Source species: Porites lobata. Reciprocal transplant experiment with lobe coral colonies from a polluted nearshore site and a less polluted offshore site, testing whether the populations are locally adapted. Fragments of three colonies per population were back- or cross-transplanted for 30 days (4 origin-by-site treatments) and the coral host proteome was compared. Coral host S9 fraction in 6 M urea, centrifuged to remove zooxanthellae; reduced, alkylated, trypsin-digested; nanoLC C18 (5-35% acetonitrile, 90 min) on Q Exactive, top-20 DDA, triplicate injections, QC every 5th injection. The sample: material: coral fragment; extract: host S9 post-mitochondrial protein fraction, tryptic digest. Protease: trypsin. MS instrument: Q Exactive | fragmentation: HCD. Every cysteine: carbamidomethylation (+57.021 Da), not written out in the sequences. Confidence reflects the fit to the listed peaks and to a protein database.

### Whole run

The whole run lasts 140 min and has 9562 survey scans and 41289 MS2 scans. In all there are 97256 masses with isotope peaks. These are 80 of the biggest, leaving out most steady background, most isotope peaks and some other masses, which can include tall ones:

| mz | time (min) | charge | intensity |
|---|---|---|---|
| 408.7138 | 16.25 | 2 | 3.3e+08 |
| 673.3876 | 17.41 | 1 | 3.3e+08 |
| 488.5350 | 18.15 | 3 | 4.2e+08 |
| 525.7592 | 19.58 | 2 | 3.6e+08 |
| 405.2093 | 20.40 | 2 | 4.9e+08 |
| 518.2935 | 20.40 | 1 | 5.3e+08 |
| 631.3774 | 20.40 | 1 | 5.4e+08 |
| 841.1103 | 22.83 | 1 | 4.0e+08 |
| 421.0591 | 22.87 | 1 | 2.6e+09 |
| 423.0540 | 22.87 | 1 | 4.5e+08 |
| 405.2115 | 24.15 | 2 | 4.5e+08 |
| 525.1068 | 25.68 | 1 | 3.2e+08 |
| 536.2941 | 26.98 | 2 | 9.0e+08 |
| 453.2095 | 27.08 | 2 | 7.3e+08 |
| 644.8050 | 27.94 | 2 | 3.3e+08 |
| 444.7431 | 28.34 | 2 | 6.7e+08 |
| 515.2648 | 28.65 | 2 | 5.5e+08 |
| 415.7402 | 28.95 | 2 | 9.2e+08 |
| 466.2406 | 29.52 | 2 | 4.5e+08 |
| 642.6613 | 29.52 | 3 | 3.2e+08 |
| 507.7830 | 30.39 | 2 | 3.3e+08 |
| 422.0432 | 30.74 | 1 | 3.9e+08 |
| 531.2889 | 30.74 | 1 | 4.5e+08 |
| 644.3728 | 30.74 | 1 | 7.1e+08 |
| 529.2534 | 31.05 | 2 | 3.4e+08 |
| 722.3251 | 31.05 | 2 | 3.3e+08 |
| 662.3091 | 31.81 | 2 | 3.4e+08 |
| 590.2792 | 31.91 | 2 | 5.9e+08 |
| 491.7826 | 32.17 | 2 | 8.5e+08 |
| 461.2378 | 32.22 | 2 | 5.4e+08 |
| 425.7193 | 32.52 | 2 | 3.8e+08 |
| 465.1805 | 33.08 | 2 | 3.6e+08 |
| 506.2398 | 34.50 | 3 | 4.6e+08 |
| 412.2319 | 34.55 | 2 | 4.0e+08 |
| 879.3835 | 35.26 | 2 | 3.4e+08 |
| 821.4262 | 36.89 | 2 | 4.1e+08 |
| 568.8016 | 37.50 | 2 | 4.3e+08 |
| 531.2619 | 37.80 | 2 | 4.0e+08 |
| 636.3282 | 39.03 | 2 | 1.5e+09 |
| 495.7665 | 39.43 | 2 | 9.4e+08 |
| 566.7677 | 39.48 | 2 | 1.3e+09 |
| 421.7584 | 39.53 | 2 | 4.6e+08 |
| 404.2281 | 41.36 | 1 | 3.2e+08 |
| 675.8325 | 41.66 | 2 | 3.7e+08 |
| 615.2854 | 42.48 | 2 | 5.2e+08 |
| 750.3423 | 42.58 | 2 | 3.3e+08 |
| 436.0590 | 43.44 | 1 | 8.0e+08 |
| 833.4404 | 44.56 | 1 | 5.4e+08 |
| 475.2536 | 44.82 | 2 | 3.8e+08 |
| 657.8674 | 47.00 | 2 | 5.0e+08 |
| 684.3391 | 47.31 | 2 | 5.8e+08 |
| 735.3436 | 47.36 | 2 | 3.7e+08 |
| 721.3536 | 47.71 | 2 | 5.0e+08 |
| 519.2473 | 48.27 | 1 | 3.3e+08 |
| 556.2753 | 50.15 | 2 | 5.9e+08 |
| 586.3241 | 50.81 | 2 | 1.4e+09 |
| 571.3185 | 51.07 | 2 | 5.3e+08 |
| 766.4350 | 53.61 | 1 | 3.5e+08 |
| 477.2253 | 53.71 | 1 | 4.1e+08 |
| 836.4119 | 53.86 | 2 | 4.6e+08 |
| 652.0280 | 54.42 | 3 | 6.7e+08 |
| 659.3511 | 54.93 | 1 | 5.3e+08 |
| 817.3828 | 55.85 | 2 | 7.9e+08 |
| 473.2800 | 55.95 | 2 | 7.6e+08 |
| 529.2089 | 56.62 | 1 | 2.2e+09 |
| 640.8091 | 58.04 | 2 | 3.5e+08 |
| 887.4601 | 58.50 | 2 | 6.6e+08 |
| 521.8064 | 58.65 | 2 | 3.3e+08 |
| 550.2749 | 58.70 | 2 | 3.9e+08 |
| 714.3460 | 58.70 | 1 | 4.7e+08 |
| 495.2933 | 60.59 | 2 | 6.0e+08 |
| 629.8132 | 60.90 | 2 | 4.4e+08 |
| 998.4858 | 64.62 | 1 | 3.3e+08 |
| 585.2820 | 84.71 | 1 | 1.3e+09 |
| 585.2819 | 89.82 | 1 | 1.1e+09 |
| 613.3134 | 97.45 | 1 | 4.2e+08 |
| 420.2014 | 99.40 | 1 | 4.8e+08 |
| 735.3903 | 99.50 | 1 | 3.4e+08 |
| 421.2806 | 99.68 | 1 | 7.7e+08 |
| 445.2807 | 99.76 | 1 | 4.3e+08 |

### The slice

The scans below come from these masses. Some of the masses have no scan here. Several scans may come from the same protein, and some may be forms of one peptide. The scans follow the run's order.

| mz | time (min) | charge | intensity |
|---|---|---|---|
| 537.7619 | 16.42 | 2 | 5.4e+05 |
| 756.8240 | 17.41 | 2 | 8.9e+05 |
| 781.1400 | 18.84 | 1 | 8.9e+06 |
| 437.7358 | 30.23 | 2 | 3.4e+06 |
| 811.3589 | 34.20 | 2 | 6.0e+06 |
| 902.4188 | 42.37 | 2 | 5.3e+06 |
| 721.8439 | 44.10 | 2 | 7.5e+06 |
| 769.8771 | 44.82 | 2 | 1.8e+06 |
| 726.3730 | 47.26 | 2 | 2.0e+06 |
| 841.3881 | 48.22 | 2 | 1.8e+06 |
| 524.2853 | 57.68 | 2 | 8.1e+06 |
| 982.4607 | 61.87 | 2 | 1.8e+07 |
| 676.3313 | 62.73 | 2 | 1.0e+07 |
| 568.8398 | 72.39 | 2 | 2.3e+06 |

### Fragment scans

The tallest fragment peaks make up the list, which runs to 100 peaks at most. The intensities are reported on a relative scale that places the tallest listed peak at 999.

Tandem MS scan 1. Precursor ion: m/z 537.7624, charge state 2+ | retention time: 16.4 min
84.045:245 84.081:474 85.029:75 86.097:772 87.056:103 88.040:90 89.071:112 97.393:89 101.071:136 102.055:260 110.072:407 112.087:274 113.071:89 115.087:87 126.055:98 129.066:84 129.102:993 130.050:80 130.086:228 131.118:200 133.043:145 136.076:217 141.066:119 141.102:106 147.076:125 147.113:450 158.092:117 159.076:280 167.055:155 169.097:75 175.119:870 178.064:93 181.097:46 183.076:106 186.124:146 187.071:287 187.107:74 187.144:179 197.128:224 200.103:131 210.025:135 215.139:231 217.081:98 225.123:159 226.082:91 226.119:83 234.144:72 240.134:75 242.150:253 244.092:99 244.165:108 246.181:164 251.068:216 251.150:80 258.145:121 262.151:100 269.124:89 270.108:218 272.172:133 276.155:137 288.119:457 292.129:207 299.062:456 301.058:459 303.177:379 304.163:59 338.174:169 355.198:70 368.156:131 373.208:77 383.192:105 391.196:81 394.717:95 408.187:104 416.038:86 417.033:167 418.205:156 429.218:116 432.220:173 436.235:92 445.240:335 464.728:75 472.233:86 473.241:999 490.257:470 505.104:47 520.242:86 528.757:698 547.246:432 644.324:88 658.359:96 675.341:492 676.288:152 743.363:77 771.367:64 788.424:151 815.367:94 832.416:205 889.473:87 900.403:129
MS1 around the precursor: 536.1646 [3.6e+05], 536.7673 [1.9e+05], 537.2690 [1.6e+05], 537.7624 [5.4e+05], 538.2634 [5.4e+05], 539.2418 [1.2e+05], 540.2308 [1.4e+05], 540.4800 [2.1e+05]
Proposed sequence: ELREENER (highly likely, 90%)
Matched peaks: imm. E-H2O (84.05), imm. L/I (86.10), imm. N (87.06), a1 (102.06), imm. R-NH3 (112.09), y1-NH3 (158.09), y1 (175.12), a2 (215.14), b2-H2O (225.12), y2 (304.16), y6-NH3++ (408.19), y3 (418.21), y7-NH3++ (464.73), y7++ (473.24), p-H2O++ (528.76), y4 (547.25), y5 (676.29), a6 (743.36), b6 (771.37), y6-NH3 (815.37), b7 (900.40)

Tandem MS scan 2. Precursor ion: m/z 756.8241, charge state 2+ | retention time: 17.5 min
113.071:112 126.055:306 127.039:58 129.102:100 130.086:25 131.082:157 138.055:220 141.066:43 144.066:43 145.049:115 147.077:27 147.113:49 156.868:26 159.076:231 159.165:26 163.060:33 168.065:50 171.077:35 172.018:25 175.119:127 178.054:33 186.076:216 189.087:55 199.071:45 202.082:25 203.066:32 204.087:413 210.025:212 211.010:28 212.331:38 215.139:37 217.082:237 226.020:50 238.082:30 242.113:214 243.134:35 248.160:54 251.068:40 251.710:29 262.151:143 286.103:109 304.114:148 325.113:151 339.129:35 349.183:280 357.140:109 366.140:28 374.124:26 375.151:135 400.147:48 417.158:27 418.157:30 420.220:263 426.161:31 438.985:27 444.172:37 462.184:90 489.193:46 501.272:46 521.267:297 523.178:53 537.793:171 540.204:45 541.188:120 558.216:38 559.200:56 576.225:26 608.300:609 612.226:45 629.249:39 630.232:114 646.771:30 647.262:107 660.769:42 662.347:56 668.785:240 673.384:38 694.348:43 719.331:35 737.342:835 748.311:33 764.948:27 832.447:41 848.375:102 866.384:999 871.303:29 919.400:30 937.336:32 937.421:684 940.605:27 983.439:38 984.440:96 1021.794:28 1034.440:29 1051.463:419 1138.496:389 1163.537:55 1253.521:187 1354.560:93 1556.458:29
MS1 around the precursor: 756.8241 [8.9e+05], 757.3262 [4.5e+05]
Proposed sequence: ASTDSNAEESTASSR (almost certain, 99%)
Matched peaks: a2 (131.08), b2-H2O (141.07), b2 (159.08), int. ST-H2O (171.08), y1 (175.12), int. ST (189.09), int. TD-H2O (199.07), int. SN (202.08), int. DS (203.07), int. TD (217.08), b3-H2O (242.11), y2 (262.15), int. STD-H2O (286.10), int. STD (304.11), y3 (349.18), b4-H2O (357.14), b4 (375.15), int. AEES (417.16), int. TDSN (418.16), y4 (420.22), b5-H2O (444.17), b5 (462.18), y5 (521.27), b6-H2O (558.22), b6-NH3 (559.20), b6 (576.23), y6 (608.30), b7-H2O (629.25), b7-NH3 (630.23), b7 (647.26), y13-H2O++ (668.79), y7-H2O (719.33), y7 (737.34), p-NH3++ (748.31), y8-H2O (848.38), y8 (866.38), y9 (937.42), y10-NH3 (1034.44), y10 (1051.46), y11 (1138.50), y12 (1253.52), y13 (1354.56)

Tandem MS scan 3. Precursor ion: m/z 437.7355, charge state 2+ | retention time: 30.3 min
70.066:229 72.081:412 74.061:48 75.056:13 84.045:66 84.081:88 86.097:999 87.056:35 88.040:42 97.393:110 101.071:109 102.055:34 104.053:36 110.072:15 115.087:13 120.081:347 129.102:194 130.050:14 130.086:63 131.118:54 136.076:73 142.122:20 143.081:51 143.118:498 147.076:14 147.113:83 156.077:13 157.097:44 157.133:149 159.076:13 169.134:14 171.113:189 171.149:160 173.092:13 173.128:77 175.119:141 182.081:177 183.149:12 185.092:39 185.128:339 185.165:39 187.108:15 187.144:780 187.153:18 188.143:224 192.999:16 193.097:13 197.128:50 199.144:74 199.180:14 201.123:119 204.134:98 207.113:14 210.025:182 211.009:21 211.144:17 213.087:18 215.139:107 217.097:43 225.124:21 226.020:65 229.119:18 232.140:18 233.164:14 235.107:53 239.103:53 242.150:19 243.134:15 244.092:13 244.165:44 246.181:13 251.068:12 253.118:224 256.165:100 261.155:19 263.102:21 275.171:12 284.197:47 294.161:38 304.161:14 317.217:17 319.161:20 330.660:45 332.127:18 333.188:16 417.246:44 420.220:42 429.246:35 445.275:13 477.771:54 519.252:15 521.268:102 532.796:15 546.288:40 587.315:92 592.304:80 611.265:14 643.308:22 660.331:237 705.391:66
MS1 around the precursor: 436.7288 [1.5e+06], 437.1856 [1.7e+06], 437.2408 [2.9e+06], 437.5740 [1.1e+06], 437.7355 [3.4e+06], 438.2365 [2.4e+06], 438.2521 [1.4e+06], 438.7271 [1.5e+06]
Proposed sequence: TLNELER (about even, 60%)
Matched peaks: a1 (74.06), imm. E-H2O (84.05), imm. L/I (86.10), imm. N (87.06), imm. E (102.06), y1 (175.12), a2 (187.14), b2-H2O (197.13), b2 (215.14), y2 (304.16), y3 (417.25), y4 (546.29), y5-NH3 (643.31), y5 (660.33)

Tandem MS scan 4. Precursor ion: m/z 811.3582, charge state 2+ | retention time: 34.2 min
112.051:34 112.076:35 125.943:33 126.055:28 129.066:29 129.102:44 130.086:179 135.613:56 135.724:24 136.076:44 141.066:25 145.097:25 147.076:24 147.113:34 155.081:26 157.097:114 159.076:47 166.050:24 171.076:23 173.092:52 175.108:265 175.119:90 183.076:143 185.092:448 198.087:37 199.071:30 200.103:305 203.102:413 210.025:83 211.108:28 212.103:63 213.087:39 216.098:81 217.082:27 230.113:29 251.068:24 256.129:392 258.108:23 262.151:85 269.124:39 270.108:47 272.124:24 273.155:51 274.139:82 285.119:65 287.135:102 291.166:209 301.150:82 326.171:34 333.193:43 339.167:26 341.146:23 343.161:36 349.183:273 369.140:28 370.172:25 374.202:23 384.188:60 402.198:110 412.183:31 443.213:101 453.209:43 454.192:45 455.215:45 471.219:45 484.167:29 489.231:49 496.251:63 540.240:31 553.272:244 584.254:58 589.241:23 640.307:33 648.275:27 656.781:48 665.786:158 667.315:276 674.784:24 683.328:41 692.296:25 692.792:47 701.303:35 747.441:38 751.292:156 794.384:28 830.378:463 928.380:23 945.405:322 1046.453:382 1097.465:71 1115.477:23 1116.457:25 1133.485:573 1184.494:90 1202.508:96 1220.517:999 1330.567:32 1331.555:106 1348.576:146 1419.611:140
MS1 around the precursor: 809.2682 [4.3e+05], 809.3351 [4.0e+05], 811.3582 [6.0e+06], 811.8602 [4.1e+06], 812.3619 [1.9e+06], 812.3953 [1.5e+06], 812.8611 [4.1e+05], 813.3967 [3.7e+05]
Proposed sequence: TTAQSSTDYNGFSSR (almost certain, 99%)
Matched peaks: imm. Y (136.08), int. TA-CO (145.10), int. TA-H2O (155.08), int. TA (173.09), a2 (175.11), y1 (175.12), b2-H2O (185.09), int. QS-H2O (198.09), int. TD-H2O (199.07), int. AQ (200.10), b2 (203.10), int. QS (216.10), int. TD (217.08), b3-H2O (256.13), y2 (262.15), int. AQS-H2O (269.12), b3 (274.14), int. AQS (287.14), int. TAQ (301.15), y3 (349.18), a4 (374.20), b4-H2O (384.19), b4 (402.20), b5-H2O (471.22), b5 (489.23), y4 (496.25), y5 (553.27), y12-H2O++ (665.79), y6 (667.32), y13-H2O++ (701.30), y7 (830.38), y8-NH3 (928.38), y8 (945.41), y9 (1046.45), y10-H2O (1115.48), y10-NH3 (1116.46), y10 (1133.49), y11-H2O (1202.51), y11 (1220.52), y12-H2O (1330.57), y12-NH3 (1331.56), y12 (1348.58), y13 (1419.61)

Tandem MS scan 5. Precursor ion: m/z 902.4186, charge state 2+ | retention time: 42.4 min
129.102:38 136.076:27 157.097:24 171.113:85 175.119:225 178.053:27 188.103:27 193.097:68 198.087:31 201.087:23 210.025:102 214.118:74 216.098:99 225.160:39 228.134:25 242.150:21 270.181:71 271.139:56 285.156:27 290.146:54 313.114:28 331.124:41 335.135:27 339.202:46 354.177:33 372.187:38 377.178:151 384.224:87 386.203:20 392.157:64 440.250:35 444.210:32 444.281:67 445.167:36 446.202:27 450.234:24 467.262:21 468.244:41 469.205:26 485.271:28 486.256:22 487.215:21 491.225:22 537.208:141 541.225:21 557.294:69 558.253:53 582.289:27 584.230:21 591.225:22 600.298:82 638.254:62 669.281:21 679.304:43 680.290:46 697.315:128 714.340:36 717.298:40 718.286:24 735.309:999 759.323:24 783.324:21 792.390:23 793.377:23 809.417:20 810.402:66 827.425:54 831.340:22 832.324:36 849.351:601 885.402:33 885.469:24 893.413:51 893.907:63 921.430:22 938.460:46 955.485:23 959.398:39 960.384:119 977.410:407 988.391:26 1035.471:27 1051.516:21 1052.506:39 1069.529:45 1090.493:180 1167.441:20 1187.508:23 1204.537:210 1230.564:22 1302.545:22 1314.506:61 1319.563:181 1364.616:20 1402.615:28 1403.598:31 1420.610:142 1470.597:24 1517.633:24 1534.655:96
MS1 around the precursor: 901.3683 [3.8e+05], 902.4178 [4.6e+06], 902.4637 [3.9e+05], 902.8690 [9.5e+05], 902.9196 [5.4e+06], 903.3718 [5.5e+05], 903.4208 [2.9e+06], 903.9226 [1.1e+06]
Proposed sequence: IGVNTDNLQNPTCSDR (almost certain, 99%)
Matched peaks: int. GV-CO (129.10), int. GV (157.10), b2 (171.11), y1 (175.12), int. NT-CO (188.10), int. NT-H2O (198.09), int. VN (214.12), int. NT (216.10), int. NL (228.13), int. LQ (242.15), b3 (270.18), int. GVN (271.14), y2 (290.15), int. NTD-H2O (313.11), int. NTD (331.12), int. GVNT (372.19), y3 (377.18), b4 (384.22), int. TDNL (444.21), int. NTDN (445.17), b5-H2O (467.26), b5-NH3 (468.24), b5 (485.27), y4 (537.21), b6-H2O (582.29), b6 (600.30), y5 (638.25), b7-NH3 (697.32), b7 (714.34), y6-H2O (717.30), y6-NH3 (718.29), y6 (735.31), y13-NH3++ (759.32), b8-H2O (809.42), b8-NH3 (810.40), b8 (827.43), y7-H2O (831.34), y7-NH3 (832.32), y7 (849.35), p-H2O++ (893.41), p-NH3++ (893.91), b9-NH3 (938.46), b9 (955.49), y8-H2O (959.40), y8-NH3 (960.38), y8 (977.41), b10-H2O (1051.52), b10-NH3 (1052.51), b10 (1069.53), y9 (1090.49), y10-NH3 (1187.51), y10 (1204.54), y11-NH3 (1302.55), y11 (1319.56), y12 (1420.61), y13-NH3 (1517.63), y13 (1534.66)

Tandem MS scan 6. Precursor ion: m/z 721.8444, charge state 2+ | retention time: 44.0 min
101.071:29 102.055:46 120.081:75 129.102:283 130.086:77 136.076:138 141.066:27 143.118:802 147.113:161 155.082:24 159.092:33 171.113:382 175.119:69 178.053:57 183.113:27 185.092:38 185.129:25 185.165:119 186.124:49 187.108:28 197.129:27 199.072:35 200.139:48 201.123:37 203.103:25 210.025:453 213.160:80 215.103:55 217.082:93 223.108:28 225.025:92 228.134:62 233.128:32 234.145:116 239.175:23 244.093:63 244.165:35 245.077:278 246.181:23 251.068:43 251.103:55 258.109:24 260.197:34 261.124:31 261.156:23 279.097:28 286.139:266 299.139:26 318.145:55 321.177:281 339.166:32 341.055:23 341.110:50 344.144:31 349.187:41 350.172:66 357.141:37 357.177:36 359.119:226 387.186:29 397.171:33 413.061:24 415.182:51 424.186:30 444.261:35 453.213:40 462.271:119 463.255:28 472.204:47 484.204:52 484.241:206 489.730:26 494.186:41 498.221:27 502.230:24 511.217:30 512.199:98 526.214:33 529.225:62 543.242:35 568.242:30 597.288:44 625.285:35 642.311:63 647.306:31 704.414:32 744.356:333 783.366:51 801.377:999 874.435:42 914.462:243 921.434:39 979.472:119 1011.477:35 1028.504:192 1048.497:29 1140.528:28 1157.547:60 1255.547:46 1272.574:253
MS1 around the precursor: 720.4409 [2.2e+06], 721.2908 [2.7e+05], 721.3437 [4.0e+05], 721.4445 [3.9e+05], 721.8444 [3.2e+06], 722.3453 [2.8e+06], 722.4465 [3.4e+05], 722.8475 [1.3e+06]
Proposed sequence: AVDENLGPYYSSK (almost certain, 99%)
Matched peaks: imm. E (102.06), y1-H2O (129.10), y1-NH3 (130.09), imm. Y (136.08), a2 (143.12), y1 (147.11), int. GP (155.08), b2 (171.11), int. VD-CO (187.11), int. NL-CO (200.14), int. VD (215.10), int. DE-CO (217.08), int. YS-CO (223.11), int. NL (228.13), int. PY-CO (233.13), y2 (234.15), int. EN (244.09), int. DE (245.08), int. YS (251.10), int. PY (261.12), b3 (286.14), int. GPY (318.15), y3 (321.18), int. ENL-H2O (339.17), int. DEN-H2O (341.11), int. VDE (344.14), int. ENL (357.18), int. DEN (359.12), a4 (387.19), b4-H2O (397.17), b4 (415.18), int. PYY (424.19), int. DENL (472.20), y4 (484.24), b5-H2O (511.22), b5-NH3 (512.20), b5 (529.23), b6-NH3 (625.29), b6 (642.31), y5 (647.31), y6 (744.36), y7-H2O (783.37), y7 (801.38), y8 (914.46), y9-NH3 (1011.48), y9 (1028.50), y10-NH3 (1140.53), y10 (1157.55), y11-NH3 (1255.55), y11 (1272.57)

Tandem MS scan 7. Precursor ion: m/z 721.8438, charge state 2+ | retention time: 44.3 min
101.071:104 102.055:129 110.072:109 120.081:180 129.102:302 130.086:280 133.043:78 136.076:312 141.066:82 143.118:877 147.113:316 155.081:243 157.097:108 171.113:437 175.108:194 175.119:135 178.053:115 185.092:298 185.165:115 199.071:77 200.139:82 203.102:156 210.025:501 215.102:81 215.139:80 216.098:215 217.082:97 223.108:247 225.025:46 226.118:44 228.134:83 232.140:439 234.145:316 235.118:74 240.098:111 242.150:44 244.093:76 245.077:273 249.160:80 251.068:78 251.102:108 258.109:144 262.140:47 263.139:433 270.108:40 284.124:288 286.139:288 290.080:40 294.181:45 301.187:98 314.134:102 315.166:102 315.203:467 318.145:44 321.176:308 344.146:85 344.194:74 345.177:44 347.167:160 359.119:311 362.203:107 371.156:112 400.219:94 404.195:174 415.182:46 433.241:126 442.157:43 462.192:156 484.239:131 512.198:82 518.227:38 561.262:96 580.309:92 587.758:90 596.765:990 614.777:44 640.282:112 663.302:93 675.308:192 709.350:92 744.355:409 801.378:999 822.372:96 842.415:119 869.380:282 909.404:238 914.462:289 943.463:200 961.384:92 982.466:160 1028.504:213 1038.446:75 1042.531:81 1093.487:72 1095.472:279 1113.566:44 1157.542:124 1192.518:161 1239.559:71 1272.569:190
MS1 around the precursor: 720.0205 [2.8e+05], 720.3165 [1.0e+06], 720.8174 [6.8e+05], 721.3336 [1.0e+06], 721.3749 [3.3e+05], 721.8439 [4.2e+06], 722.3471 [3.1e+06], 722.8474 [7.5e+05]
Same precursor as scan 6 and at about the same time. The peaks in common include scan 6's y3, y4, y6, y7, y8, y9, y10 and y11.
Proposed sequence: AVDENLGPYYSSK (almost certain, 99%)
Matched peaks: imm. E (102.06), y1-H2O (129.10), y1-NH3 (130.09), imm. Y (136.08), a2 (143.12), y1 (147.11), b2 (171.11), y2 (234.15), b3 (286.14), int. GPY (318.15), y3 (321.18), int. VDE (344.15), int. DEN (359.12), b4 (415.18), y4 (484.24), b5-NH3 (512.20), y6 (744.36), y7 (801.38), y8 (914.46), y9 (1028.50), y10 (1157.54), b11-NH3 (1192.52), y11 (1272.57)
Probable second peptide in the scan: YSPGESFNVDDGR [z=2] - y1 (175.12), y2 (232.14), b2 (251.10), y3 (347.17), y4 (462.19), y5 (561.26), y6 (675.31), y7 (822.37), y8 (909.40), y9 (1038.45), y10 (1095.47)

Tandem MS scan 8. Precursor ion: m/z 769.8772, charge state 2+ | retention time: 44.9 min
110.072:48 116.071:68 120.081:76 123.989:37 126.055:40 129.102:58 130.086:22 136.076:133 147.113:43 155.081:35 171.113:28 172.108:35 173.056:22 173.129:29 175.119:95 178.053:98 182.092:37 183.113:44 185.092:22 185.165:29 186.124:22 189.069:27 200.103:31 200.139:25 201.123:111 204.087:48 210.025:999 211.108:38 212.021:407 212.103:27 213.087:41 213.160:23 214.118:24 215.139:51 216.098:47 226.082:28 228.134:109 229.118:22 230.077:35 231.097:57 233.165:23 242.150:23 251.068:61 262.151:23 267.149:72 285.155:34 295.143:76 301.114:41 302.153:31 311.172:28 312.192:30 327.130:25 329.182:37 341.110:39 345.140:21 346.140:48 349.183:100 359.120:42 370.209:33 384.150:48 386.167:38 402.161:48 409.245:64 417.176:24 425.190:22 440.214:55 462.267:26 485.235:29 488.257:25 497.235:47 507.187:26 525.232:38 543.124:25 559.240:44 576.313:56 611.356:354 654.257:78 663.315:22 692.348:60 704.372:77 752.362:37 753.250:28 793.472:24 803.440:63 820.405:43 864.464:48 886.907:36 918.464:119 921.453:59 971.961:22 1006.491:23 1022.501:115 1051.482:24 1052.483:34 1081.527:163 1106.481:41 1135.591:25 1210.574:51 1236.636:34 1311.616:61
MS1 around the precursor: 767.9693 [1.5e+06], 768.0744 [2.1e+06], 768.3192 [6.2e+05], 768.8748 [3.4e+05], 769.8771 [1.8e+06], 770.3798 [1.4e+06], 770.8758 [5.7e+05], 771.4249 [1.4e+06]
Proposed sequence: LNTEYDVQNISSR (almost certain, 99%)
Matched peaks: imm. Y (136.08), y1 (175.12), a2 (200.14), b2-NH3 (211.11), b2 (228.13), y2 (262.15), b3-H2O (311.17), int. NTE-H2O (327.13), b3 (329.18), int. NTE (345.14), y3 (349.18), b4-H2O (440.21), y4 (462.27), y5 (576.31), y6 (704.37), y7 (803.44), y8 (918.46), y9 (1081.53), y10 (1210.57), y11 (1311.62)

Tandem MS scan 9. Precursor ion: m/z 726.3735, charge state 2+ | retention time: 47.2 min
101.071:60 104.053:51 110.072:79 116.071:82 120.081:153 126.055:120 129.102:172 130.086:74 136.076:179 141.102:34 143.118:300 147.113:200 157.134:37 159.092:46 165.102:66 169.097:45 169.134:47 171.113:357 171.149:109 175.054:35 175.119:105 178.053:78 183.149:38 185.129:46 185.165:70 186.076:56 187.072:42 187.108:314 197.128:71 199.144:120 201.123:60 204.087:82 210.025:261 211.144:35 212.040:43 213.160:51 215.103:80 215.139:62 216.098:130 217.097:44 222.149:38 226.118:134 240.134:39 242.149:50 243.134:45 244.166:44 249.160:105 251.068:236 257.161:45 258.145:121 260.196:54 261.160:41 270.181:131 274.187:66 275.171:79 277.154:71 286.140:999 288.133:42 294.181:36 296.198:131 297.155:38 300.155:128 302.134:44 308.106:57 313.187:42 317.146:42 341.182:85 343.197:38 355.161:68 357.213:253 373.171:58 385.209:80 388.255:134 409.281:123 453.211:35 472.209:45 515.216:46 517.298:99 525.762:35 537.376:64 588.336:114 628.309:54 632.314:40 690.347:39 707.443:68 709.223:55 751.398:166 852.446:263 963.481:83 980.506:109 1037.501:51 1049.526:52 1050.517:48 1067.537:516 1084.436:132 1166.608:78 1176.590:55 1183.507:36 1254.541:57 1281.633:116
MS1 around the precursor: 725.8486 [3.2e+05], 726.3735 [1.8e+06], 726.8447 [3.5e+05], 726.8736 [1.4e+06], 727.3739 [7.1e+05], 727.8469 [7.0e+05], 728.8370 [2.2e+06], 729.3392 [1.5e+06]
Proposed sequence: VADVSQTYAELQK (almost certain, 99%)
Matched peaks: imm. Q (101.07), y1-H2O (129.10), y1-NH3 (130.09), imm. Y (136.08), a2 (143.12), y1 (147.11), int. VS-H2O (169.10), b2 (171.11), int. AD (187.07), int. VS (187.11), int. DV (215.10), int. EL-CO (215.14), int. SQ (216.10), int. LQ (242.15), int. EL (243.13), y2-H2O (257.16), a3 (258.15), y2 (275.17), b3 (286.14), int. DVS (302.13), int. SQT (317.15), a4 (357.21), int. ADVS (373.17), b4 (385.21), y3 (388.26), y4 (517.30), y9-NH3++ (525.76), y5 (588.34), y11-H2O++ (632.31), y6 (751.40), y7 (852.45), y8-NH3 (963.48), y8 (980.51), y9-H2O (1049.53), y9-NH3 (1050.52), y9 (1067.54), y10 (1166.61), y11 (1281.63)

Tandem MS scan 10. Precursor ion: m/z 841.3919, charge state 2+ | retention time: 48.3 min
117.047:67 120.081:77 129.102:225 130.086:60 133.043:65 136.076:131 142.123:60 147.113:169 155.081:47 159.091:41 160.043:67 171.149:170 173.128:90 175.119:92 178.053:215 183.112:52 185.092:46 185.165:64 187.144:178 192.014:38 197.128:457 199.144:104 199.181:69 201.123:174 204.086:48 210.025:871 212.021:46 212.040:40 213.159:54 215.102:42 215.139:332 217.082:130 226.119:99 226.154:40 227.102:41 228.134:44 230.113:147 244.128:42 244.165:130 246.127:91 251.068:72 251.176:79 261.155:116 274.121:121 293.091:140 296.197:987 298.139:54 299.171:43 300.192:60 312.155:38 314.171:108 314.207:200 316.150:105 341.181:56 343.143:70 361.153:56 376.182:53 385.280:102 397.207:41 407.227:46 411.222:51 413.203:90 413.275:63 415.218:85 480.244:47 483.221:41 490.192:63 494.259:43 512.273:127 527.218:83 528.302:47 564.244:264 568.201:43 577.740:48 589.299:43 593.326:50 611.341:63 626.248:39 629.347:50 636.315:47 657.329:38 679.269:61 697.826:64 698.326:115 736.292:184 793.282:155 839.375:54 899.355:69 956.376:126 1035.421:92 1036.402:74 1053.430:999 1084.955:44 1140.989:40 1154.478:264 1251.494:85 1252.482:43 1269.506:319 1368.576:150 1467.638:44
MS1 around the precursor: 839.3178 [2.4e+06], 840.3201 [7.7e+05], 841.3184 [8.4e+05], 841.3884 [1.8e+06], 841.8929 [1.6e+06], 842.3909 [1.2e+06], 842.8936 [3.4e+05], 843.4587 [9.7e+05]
Proposed sequence: LTVVDTPGYGDGMDNK (almost certain, 99%)
Matched peaks: y1-H2O (129.10), y1-NH3 (130.09), imm. Y (136.08), y1 (147.11), int. PG (155.08), int. VV-CO (171.15), int. TV-CO (173.13), int. TV-H2O (183.11), a2 (187.14), b2-H2O (197.13), int. VV (199.14), int. TV (201.12), int. VD (215.10), b2 (215.14), int. DT (217.08), y2-NH3 (244.13), y2 (261.16), b3-H2O (296.20), int. VDT-H2O (298.14), int. TVV (300.19), int. VVD (314.17), b3 (314.21), int. VDT (316.15), y3 (376.18), a4 (385.28), int. VDTP (413.20), b4 (413.28), int. TVVD (415.22), y4-NH3 (490.19), y10++ (527.22), b5 (528.30), y5 (564.24), y11++ (577.74), b6-H2O (611.34), y12-H2O++ (626.25), b6 (629.35), y6 (679.27), y7 (736.29), y8 (899.36), y9 (956.38), y10-H2O (1035.42), y10-NH3 (1036.40), y10 (1053.43), y11 (1154.48), y12-H2O (1251.49), y12-NH3 (1252.48), y12 (1269.51), y13 (1368.58), y14 (1467.64)

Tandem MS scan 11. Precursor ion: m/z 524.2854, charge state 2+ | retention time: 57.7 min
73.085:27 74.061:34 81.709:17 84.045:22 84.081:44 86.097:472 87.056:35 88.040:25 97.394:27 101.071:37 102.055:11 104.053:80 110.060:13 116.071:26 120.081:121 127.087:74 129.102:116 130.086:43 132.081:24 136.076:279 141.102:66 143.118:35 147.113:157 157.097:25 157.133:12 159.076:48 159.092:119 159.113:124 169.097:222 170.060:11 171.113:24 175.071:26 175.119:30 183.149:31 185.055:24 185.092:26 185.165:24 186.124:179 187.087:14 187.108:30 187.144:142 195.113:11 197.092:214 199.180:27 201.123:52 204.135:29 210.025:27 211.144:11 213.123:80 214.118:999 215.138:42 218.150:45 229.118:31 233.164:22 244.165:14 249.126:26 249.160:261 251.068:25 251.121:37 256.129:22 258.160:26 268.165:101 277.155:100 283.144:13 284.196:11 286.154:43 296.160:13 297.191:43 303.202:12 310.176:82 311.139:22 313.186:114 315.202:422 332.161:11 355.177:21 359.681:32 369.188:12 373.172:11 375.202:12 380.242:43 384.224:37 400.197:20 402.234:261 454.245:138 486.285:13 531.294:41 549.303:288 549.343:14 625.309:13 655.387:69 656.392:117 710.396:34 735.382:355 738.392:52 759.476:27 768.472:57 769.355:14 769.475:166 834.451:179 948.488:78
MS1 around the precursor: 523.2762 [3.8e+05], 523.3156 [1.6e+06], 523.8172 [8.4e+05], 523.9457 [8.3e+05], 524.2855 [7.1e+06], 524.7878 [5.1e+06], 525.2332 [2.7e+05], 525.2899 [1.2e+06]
Proposed sequence: VNVWFSPAK (almost certain, 99%)
Matched peaks: imm. K-NH3 (84.08), imm. N (87.06), imm. F (120.08), y1-H2O (129.10), y1-NH3 (130.09), int. PA-CO (141.10), y1 (147.11), int. SP-CO (157.10), imm. W (159.09), int. PA (169.10), int. SP (185.09), a2 (186.12), b2-NH3 (197.09), y2-NH3 (201.12), b2 (214.12), y2 (218.15), int. SPA (256.13), int. VW-CO (258.16), int. VW (286.15), b3-NH3 (296.16), y3-H2O (297.19), b3 (313.19), y3 (315.20), int. FSP (332.16), y6-NH3++ (359.68), y4-H2O (384.22), int. NVW (400.20), y4 (402.23), y5-H2O (531.29), y5 (549.30), y6 (735.38), y7 (834.45), y8 (948.49)

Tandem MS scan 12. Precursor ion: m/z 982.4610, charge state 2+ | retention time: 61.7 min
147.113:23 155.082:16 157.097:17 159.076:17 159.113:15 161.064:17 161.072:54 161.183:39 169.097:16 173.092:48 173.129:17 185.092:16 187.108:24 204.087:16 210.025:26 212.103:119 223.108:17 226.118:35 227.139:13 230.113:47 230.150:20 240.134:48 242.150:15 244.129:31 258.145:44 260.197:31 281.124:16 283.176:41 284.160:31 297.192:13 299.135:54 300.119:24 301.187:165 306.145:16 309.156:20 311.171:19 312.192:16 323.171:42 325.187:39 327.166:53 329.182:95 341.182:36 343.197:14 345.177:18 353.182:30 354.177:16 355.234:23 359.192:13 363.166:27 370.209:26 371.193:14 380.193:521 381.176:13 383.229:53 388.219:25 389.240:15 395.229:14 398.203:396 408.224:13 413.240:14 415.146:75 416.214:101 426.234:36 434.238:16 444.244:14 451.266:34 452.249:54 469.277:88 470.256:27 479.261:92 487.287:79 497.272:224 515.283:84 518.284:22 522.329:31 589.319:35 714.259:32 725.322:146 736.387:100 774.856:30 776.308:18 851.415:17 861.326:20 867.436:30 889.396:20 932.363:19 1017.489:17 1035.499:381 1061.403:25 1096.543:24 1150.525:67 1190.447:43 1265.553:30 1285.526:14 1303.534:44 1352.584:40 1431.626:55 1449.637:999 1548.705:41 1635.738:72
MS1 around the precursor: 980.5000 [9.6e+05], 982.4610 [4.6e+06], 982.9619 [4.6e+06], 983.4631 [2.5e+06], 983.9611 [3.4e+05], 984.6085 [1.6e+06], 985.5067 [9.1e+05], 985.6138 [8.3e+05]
Proposed sequence: ATGVSVPSDDPSDFAEELK (almost certain, 99%)
Matched peaks: y1 (147.11), b2-H2O (155.08), int. GV (157.10), int. TG (159.08), int. VS-CO (159.11), int. VS-H2O (169.10), b2 (173.09), int. PS (185.09), int. VS (187.11), b3-H2O (212.10), int. GVS-H2O (226.12), b3 (230.11), int. TGV-H2O (240.13), int. GVS (244.13), int. TGV (258.15), y2 (260.20), int. SVP (284.16), int. PSD (300.12), a4 (301.19), b4-H2O (311.17), b4 (329.18), int. GVSV (343.20), int. TGVS (345.18), int. SVPS (371.19), int. VSVP (383.23), a5 (388.22), y3 (389.24), b5-H2O (398.20), int. PSDD (415.15), b5 (416.21), a6 (487.29), b6-H2O (497.27), b6 (515.28), y4 (518.28), y5 (589.32), y13++ (725.32), y6 (736.39), y14++ (774.86), y7 (851.42), y9-H2O (1017.49), y9 (1035.50), y10 (1150.53), y11 (1265.55), y12 (1352.58), y13-H2O (1431.63), y13 (1449.64), y14 (1548.71), y15 (1635.74)

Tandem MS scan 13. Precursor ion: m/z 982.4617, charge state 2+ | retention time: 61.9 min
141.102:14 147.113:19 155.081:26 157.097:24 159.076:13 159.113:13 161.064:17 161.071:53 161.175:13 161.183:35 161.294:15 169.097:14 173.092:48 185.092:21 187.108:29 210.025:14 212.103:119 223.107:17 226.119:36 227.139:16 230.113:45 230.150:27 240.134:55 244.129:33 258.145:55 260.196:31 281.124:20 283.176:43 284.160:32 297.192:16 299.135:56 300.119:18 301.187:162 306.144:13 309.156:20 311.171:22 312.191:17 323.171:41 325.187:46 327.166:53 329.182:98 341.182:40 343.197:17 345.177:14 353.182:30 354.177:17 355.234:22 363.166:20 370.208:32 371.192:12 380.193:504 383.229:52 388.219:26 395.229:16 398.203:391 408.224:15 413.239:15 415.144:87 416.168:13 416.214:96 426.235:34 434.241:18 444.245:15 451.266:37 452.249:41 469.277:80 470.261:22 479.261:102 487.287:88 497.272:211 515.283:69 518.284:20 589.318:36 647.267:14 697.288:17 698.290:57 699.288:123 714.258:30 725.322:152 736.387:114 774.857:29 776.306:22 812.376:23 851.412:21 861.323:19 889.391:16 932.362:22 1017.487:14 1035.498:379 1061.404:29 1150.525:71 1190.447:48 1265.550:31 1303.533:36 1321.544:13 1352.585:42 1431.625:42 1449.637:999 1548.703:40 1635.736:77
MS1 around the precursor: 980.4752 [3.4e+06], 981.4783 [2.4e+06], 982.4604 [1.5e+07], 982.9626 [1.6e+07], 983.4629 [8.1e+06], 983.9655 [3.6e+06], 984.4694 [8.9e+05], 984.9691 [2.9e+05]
Same precursor as scan 12 and at about the same time. The peaks in common include that scan's y10, y11, y12, y13, y13++, y14, y14++ and y15.
Proposed sequence: ATGVSVPSDDPSDFAEELK (almost certain, 99%)
Matched peaks: y1 (147.11), b2-H2O (155.08), int. GV (157.10), int. TG (159.08), int. VS-CO (159.11), int. VS-H2O (169.10), b2 (173.09), int. PS (185.09), int. VS (187.11), b3-H2O (212.10), int. GVS-H2O (226.12), b3 (230.11), int. TGV-H2O (240.13), int. GVS (244.13), int. TGV (258.15), y2 (260.20), int. SVP (284.16), int. PSD (300.12), a4 (301.19), b4-H2O (311.17), b4 (329.18), int. GVSV (343.20), int. TGVS (345.18), int. SVPS (371.19), int. VSVP (383.23), a5 (388.22), b5-H2O (398.20), int. PSDD (415.14), b5 (416.21), a6 (487.29), b6-H2O (497.27), b6 (515.28), y4 (518.28), y5 (589.32), int. PSDFAE (647.27), y13++ (725.32), y6 (736.39), y14++ (774.86), y7 (851.41), y9-H2O (1017.49), y9 (1035.50), y10 (1150.53), y11 (1265.55), y12 (1352.59), y13-H2O (1431.63), y13 (1449.64), y14 (1548.70), y15 (1635.74)

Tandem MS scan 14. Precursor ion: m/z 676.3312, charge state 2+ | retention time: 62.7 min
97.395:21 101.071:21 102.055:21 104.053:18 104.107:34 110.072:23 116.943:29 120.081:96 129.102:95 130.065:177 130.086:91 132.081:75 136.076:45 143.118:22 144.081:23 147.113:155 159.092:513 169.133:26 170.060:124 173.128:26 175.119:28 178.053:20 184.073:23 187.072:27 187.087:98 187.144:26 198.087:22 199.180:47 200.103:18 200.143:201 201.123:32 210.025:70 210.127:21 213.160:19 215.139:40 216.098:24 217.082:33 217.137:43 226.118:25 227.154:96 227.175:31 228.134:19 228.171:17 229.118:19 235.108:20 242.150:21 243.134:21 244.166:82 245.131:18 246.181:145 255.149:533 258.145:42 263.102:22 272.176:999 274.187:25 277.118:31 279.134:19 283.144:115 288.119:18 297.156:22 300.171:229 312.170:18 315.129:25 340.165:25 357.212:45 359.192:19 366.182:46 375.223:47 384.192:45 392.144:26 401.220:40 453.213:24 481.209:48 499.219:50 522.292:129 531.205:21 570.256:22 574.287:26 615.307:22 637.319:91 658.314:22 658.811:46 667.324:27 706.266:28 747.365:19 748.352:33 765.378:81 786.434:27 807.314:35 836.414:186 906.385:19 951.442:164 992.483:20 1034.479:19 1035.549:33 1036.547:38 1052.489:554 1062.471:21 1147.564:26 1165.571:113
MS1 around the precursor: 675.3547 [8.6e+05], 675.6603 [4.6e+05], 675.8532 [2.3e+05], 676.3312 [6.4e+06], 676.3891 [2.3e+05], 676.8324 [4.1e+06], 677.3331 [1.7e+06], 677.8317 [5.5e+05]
Proposed sequence: WLTDAQDFEVK (almost certain, 99%)
Matched peaks: imm. Q (101.07), imm. E (102.06), imm. F (120.08), y1-H2O (129.10), y1-NH3 (130.09), y1 (147.11), imm. W (159.09), int. DA (187.07), int. LT-CO (187.14), int. AQ (200.10), int. EV-CO (201.12), int. LT (215.14), int. TD (217.08), y2-H2O (228.17), int. EV (229.12), int. DF-CO (235.11), y2 (246.18), int. DF (263.10), a2 (272.18), int. FE (277.12), int. TDA (288.12), b2 (300.17), int. DAQ (315.13), y3-H2O (357.21), y3 (375.22), int. DFE (392.14), b3 (401.22), y4 (522.29), y10-H2O++ (574.29), y5 (637.32), p-H2O++ (667.32), y6-H2O (747.37), y6-NH3 (748.35), y6 (765.38), y7 (836.41), y8 (951.44), y9-H2O (1034.48), y9 (1052.49), y10-H2O (1147.56), y10 (1165.57)
Probable second peptide in the scan: SGIFCGGSLIDPK [z=2] - y2 (244.17), b3 (258.15), y3 (359.19), y8 (786.43), b10 (992.48)

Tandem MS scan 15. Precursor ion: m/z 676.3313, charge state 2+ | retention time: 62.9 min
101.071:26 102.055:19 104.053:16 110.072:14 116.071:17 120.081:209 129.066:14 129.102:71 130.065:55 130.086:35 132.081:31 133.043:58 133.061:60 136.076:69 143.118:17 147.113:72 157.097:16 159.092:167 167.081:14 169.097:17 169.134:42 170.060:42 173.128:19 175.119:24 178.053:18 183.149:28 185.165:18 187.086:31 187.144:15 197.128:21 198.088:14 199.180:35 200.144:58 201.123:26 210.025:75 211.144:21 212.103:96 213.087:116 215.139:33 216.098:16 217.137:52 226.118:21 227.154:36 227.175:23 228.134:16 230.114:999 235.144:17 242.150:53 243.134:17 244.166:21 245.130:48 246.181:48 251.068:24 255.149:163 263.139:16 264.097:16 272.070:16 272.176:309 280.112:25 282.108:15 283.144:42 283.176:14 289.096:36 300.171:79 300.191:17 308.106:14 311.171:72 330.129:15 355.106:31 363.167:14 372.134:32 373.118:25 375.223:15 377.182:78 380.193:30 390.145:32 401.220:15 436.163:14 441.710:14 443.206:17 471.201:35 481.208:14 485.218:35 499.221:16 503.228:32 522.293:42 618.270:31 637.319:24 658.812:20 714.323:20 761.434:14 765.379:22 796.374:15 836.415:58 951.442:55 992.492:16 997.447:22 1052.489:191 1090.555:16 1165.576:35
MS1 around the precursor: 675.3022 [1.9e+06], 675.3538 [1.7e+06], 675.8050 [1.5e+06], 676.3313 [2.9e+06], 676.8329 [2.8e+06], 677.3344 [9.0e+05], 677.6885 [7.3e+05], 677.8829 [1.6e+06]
Same precursor as scan 14 and at about the same time. The peaks in common include that scan's y3, y4, y5, y6, y7, y8, y9 and y10.
Proposed sequence: WLTDAQDFEVK (almost certain, 99%)
Matched peaks: imm. Q (101.07), imm. E (102.06), imm. F (120.08), y1-H2O (129.10), y1-NH3 (130.09), y1 (147.11), imm. W (159.09), y2 (246.18), a2 (272.18), b2 (300.17), y3 (375.22), b3 (401.22), y4 (522.29), y5 (637.32), y6 (765.38), y7 (836.42), y8 (951.44), y9 (1052.49), y10 (1165.58)

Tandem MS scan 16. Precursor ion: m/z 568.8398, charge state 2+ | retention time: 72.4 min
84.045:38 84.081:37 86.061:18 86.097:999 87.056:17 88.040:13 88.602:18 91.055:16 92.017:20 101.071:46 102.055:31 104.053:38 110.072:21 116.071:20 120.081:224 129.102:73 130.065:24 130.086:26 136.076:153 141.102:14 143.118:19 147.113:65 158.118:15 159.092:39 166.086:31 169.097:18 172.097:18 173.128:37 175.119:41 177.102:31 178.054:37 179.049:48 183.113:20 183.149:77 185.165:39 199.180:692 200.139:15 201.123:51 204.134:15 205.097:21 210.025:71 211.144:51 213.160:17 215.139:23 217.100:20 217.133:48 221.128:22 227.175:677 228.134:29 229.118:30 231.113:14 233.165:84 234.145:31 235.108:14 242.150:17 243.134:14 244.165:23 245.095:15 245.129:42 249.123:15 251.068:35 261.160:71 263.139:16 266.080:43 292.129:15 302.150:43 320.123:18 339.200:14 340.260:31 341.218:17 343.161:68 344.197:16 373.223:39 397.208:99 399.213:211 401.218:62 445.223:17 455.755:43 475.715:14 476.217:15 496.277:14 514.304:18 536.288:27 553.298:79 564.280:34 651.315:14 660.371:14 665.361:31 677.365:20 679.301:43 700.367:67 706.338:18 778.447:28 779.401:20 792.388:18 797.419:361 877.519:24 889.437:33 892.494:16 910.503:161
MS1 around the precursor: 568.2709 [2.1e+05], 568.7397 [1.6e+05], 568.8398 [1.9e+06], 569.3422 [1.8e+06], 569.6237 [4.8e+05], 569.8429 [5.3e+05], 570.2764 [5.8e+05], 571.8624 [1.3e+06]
Proposed sequence: IILPFGVYSK (almost certain, 99%)
Matched peaks: imm. K-NH3 (84.08), imm. L/I (86.10), imm. F (120.08), y1-H2O (129.10), y1-NH3 (130.09), imm. Y (136.08), y1 (147.11), int. FG-CO (177.10), int. LP-CO (183.15), a2 (199.18), int. FG (205.10), int. LP (211.14), int. PF-CO (217.13), b2 (227.18), y2 (234.15), int. PF (245.13), int. VY (263.14), int. PFG (302.15), b3 (340.26), y3 (397.21), y7++ (399.21), int. PFGV (401.22), y8++ (455.76), y4 (496.28), y5 (553.30), int. PFGVY (564.28), int. PFGVYS (651.32), y6 (700.37), y7-H2O (779.40), y7 (797.42), y8-H2O (892.49), y8 (910.50)

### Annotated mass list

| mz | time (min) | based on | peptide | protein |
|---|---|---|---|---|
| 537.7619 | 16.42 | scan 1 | ELREENER | - |
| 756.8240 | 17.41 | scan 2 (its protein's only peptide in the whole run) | ASTDSNAEESTASSR | Rab proteins geranylgeranyltransferase component A (A0ABN8NY71) (rests on one peptide) |
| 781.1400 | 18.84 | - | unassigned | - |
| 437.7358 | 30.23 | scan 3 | TLNELER (uncertain) | Microtubule-actin cross-linking factor 1 (A0ABN8RFH5), if the peptide is right |
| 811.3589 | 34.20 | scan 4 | TTAQSSTDYNGFSSR | Uncharacterized protein (A0ABN8P746) |
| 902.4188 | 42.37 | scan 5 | IGVNTDNLQNPTCSDR | Uncharacterized protein (A0ABN8P746) |
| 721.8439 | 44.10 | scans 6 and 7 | AVDENLGPYYSSK | Uncharacterized protein (A0ABN8P746) |
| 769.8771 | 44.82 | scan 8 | LNTEYDVQNISSR | Microtubule-actin cross-linking factor 1 (A0ABN8RFH5) |
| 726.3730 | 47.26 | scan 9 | VADVSQTYAELQK | Microtubule-actin cross-linking factor 1 (A0ABN8RFH5) |
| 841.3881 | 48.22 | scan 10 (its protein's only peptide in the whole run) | LTVVDTPGYGDGMDNK | Septin-type G domain-containing protein (A0ABN8NIX5) (rests on one peptide) |
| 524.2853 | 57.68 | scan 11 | VNVWFSPAK | Uncharacterized protein (A0ABN8Q9H8) |
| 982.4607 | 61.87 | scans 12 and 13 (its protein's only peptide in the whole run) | ATGVSVPSDDPSDFAEELK | Calponin-homology (CH) domain-containing protein (A0ABN8MR43) (rests on one peptide) |
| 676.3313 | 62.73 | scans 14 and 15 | WLTDAQDFEVK | Uncharacterized protein (A0ABN8Q9H8) |
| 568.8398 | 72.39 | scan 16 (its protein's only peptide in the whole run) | IILPFGVYSK | TIR domain-containing protein (A0ABN8NJH8) (rests on one peptide) |

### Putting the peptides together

- Scans 4, 5, 6 and 7: 3 peptides of Uncharacterized protein (PLOB_00038345, A0ABN8P746). These scans cover residues 1460-1487 and 1532-1547 of its 2366 residues.
- Scans 8 and 9: 2 peptides of Microtubule-actin cross-linking factor 1 (PLOB_00017486, A0ABN8RFH5). These scans cover residues 820-832 and 9291-9303 of its 12485 residues. Scan 3 may belong here too.
- Scans 11, 14 and 15: 2 peptides of Uncharacterized protein (PLOB_00003741, A0ABN8Q9H8). These scans cover residues 19-29 and 145-153 of its 238 residues.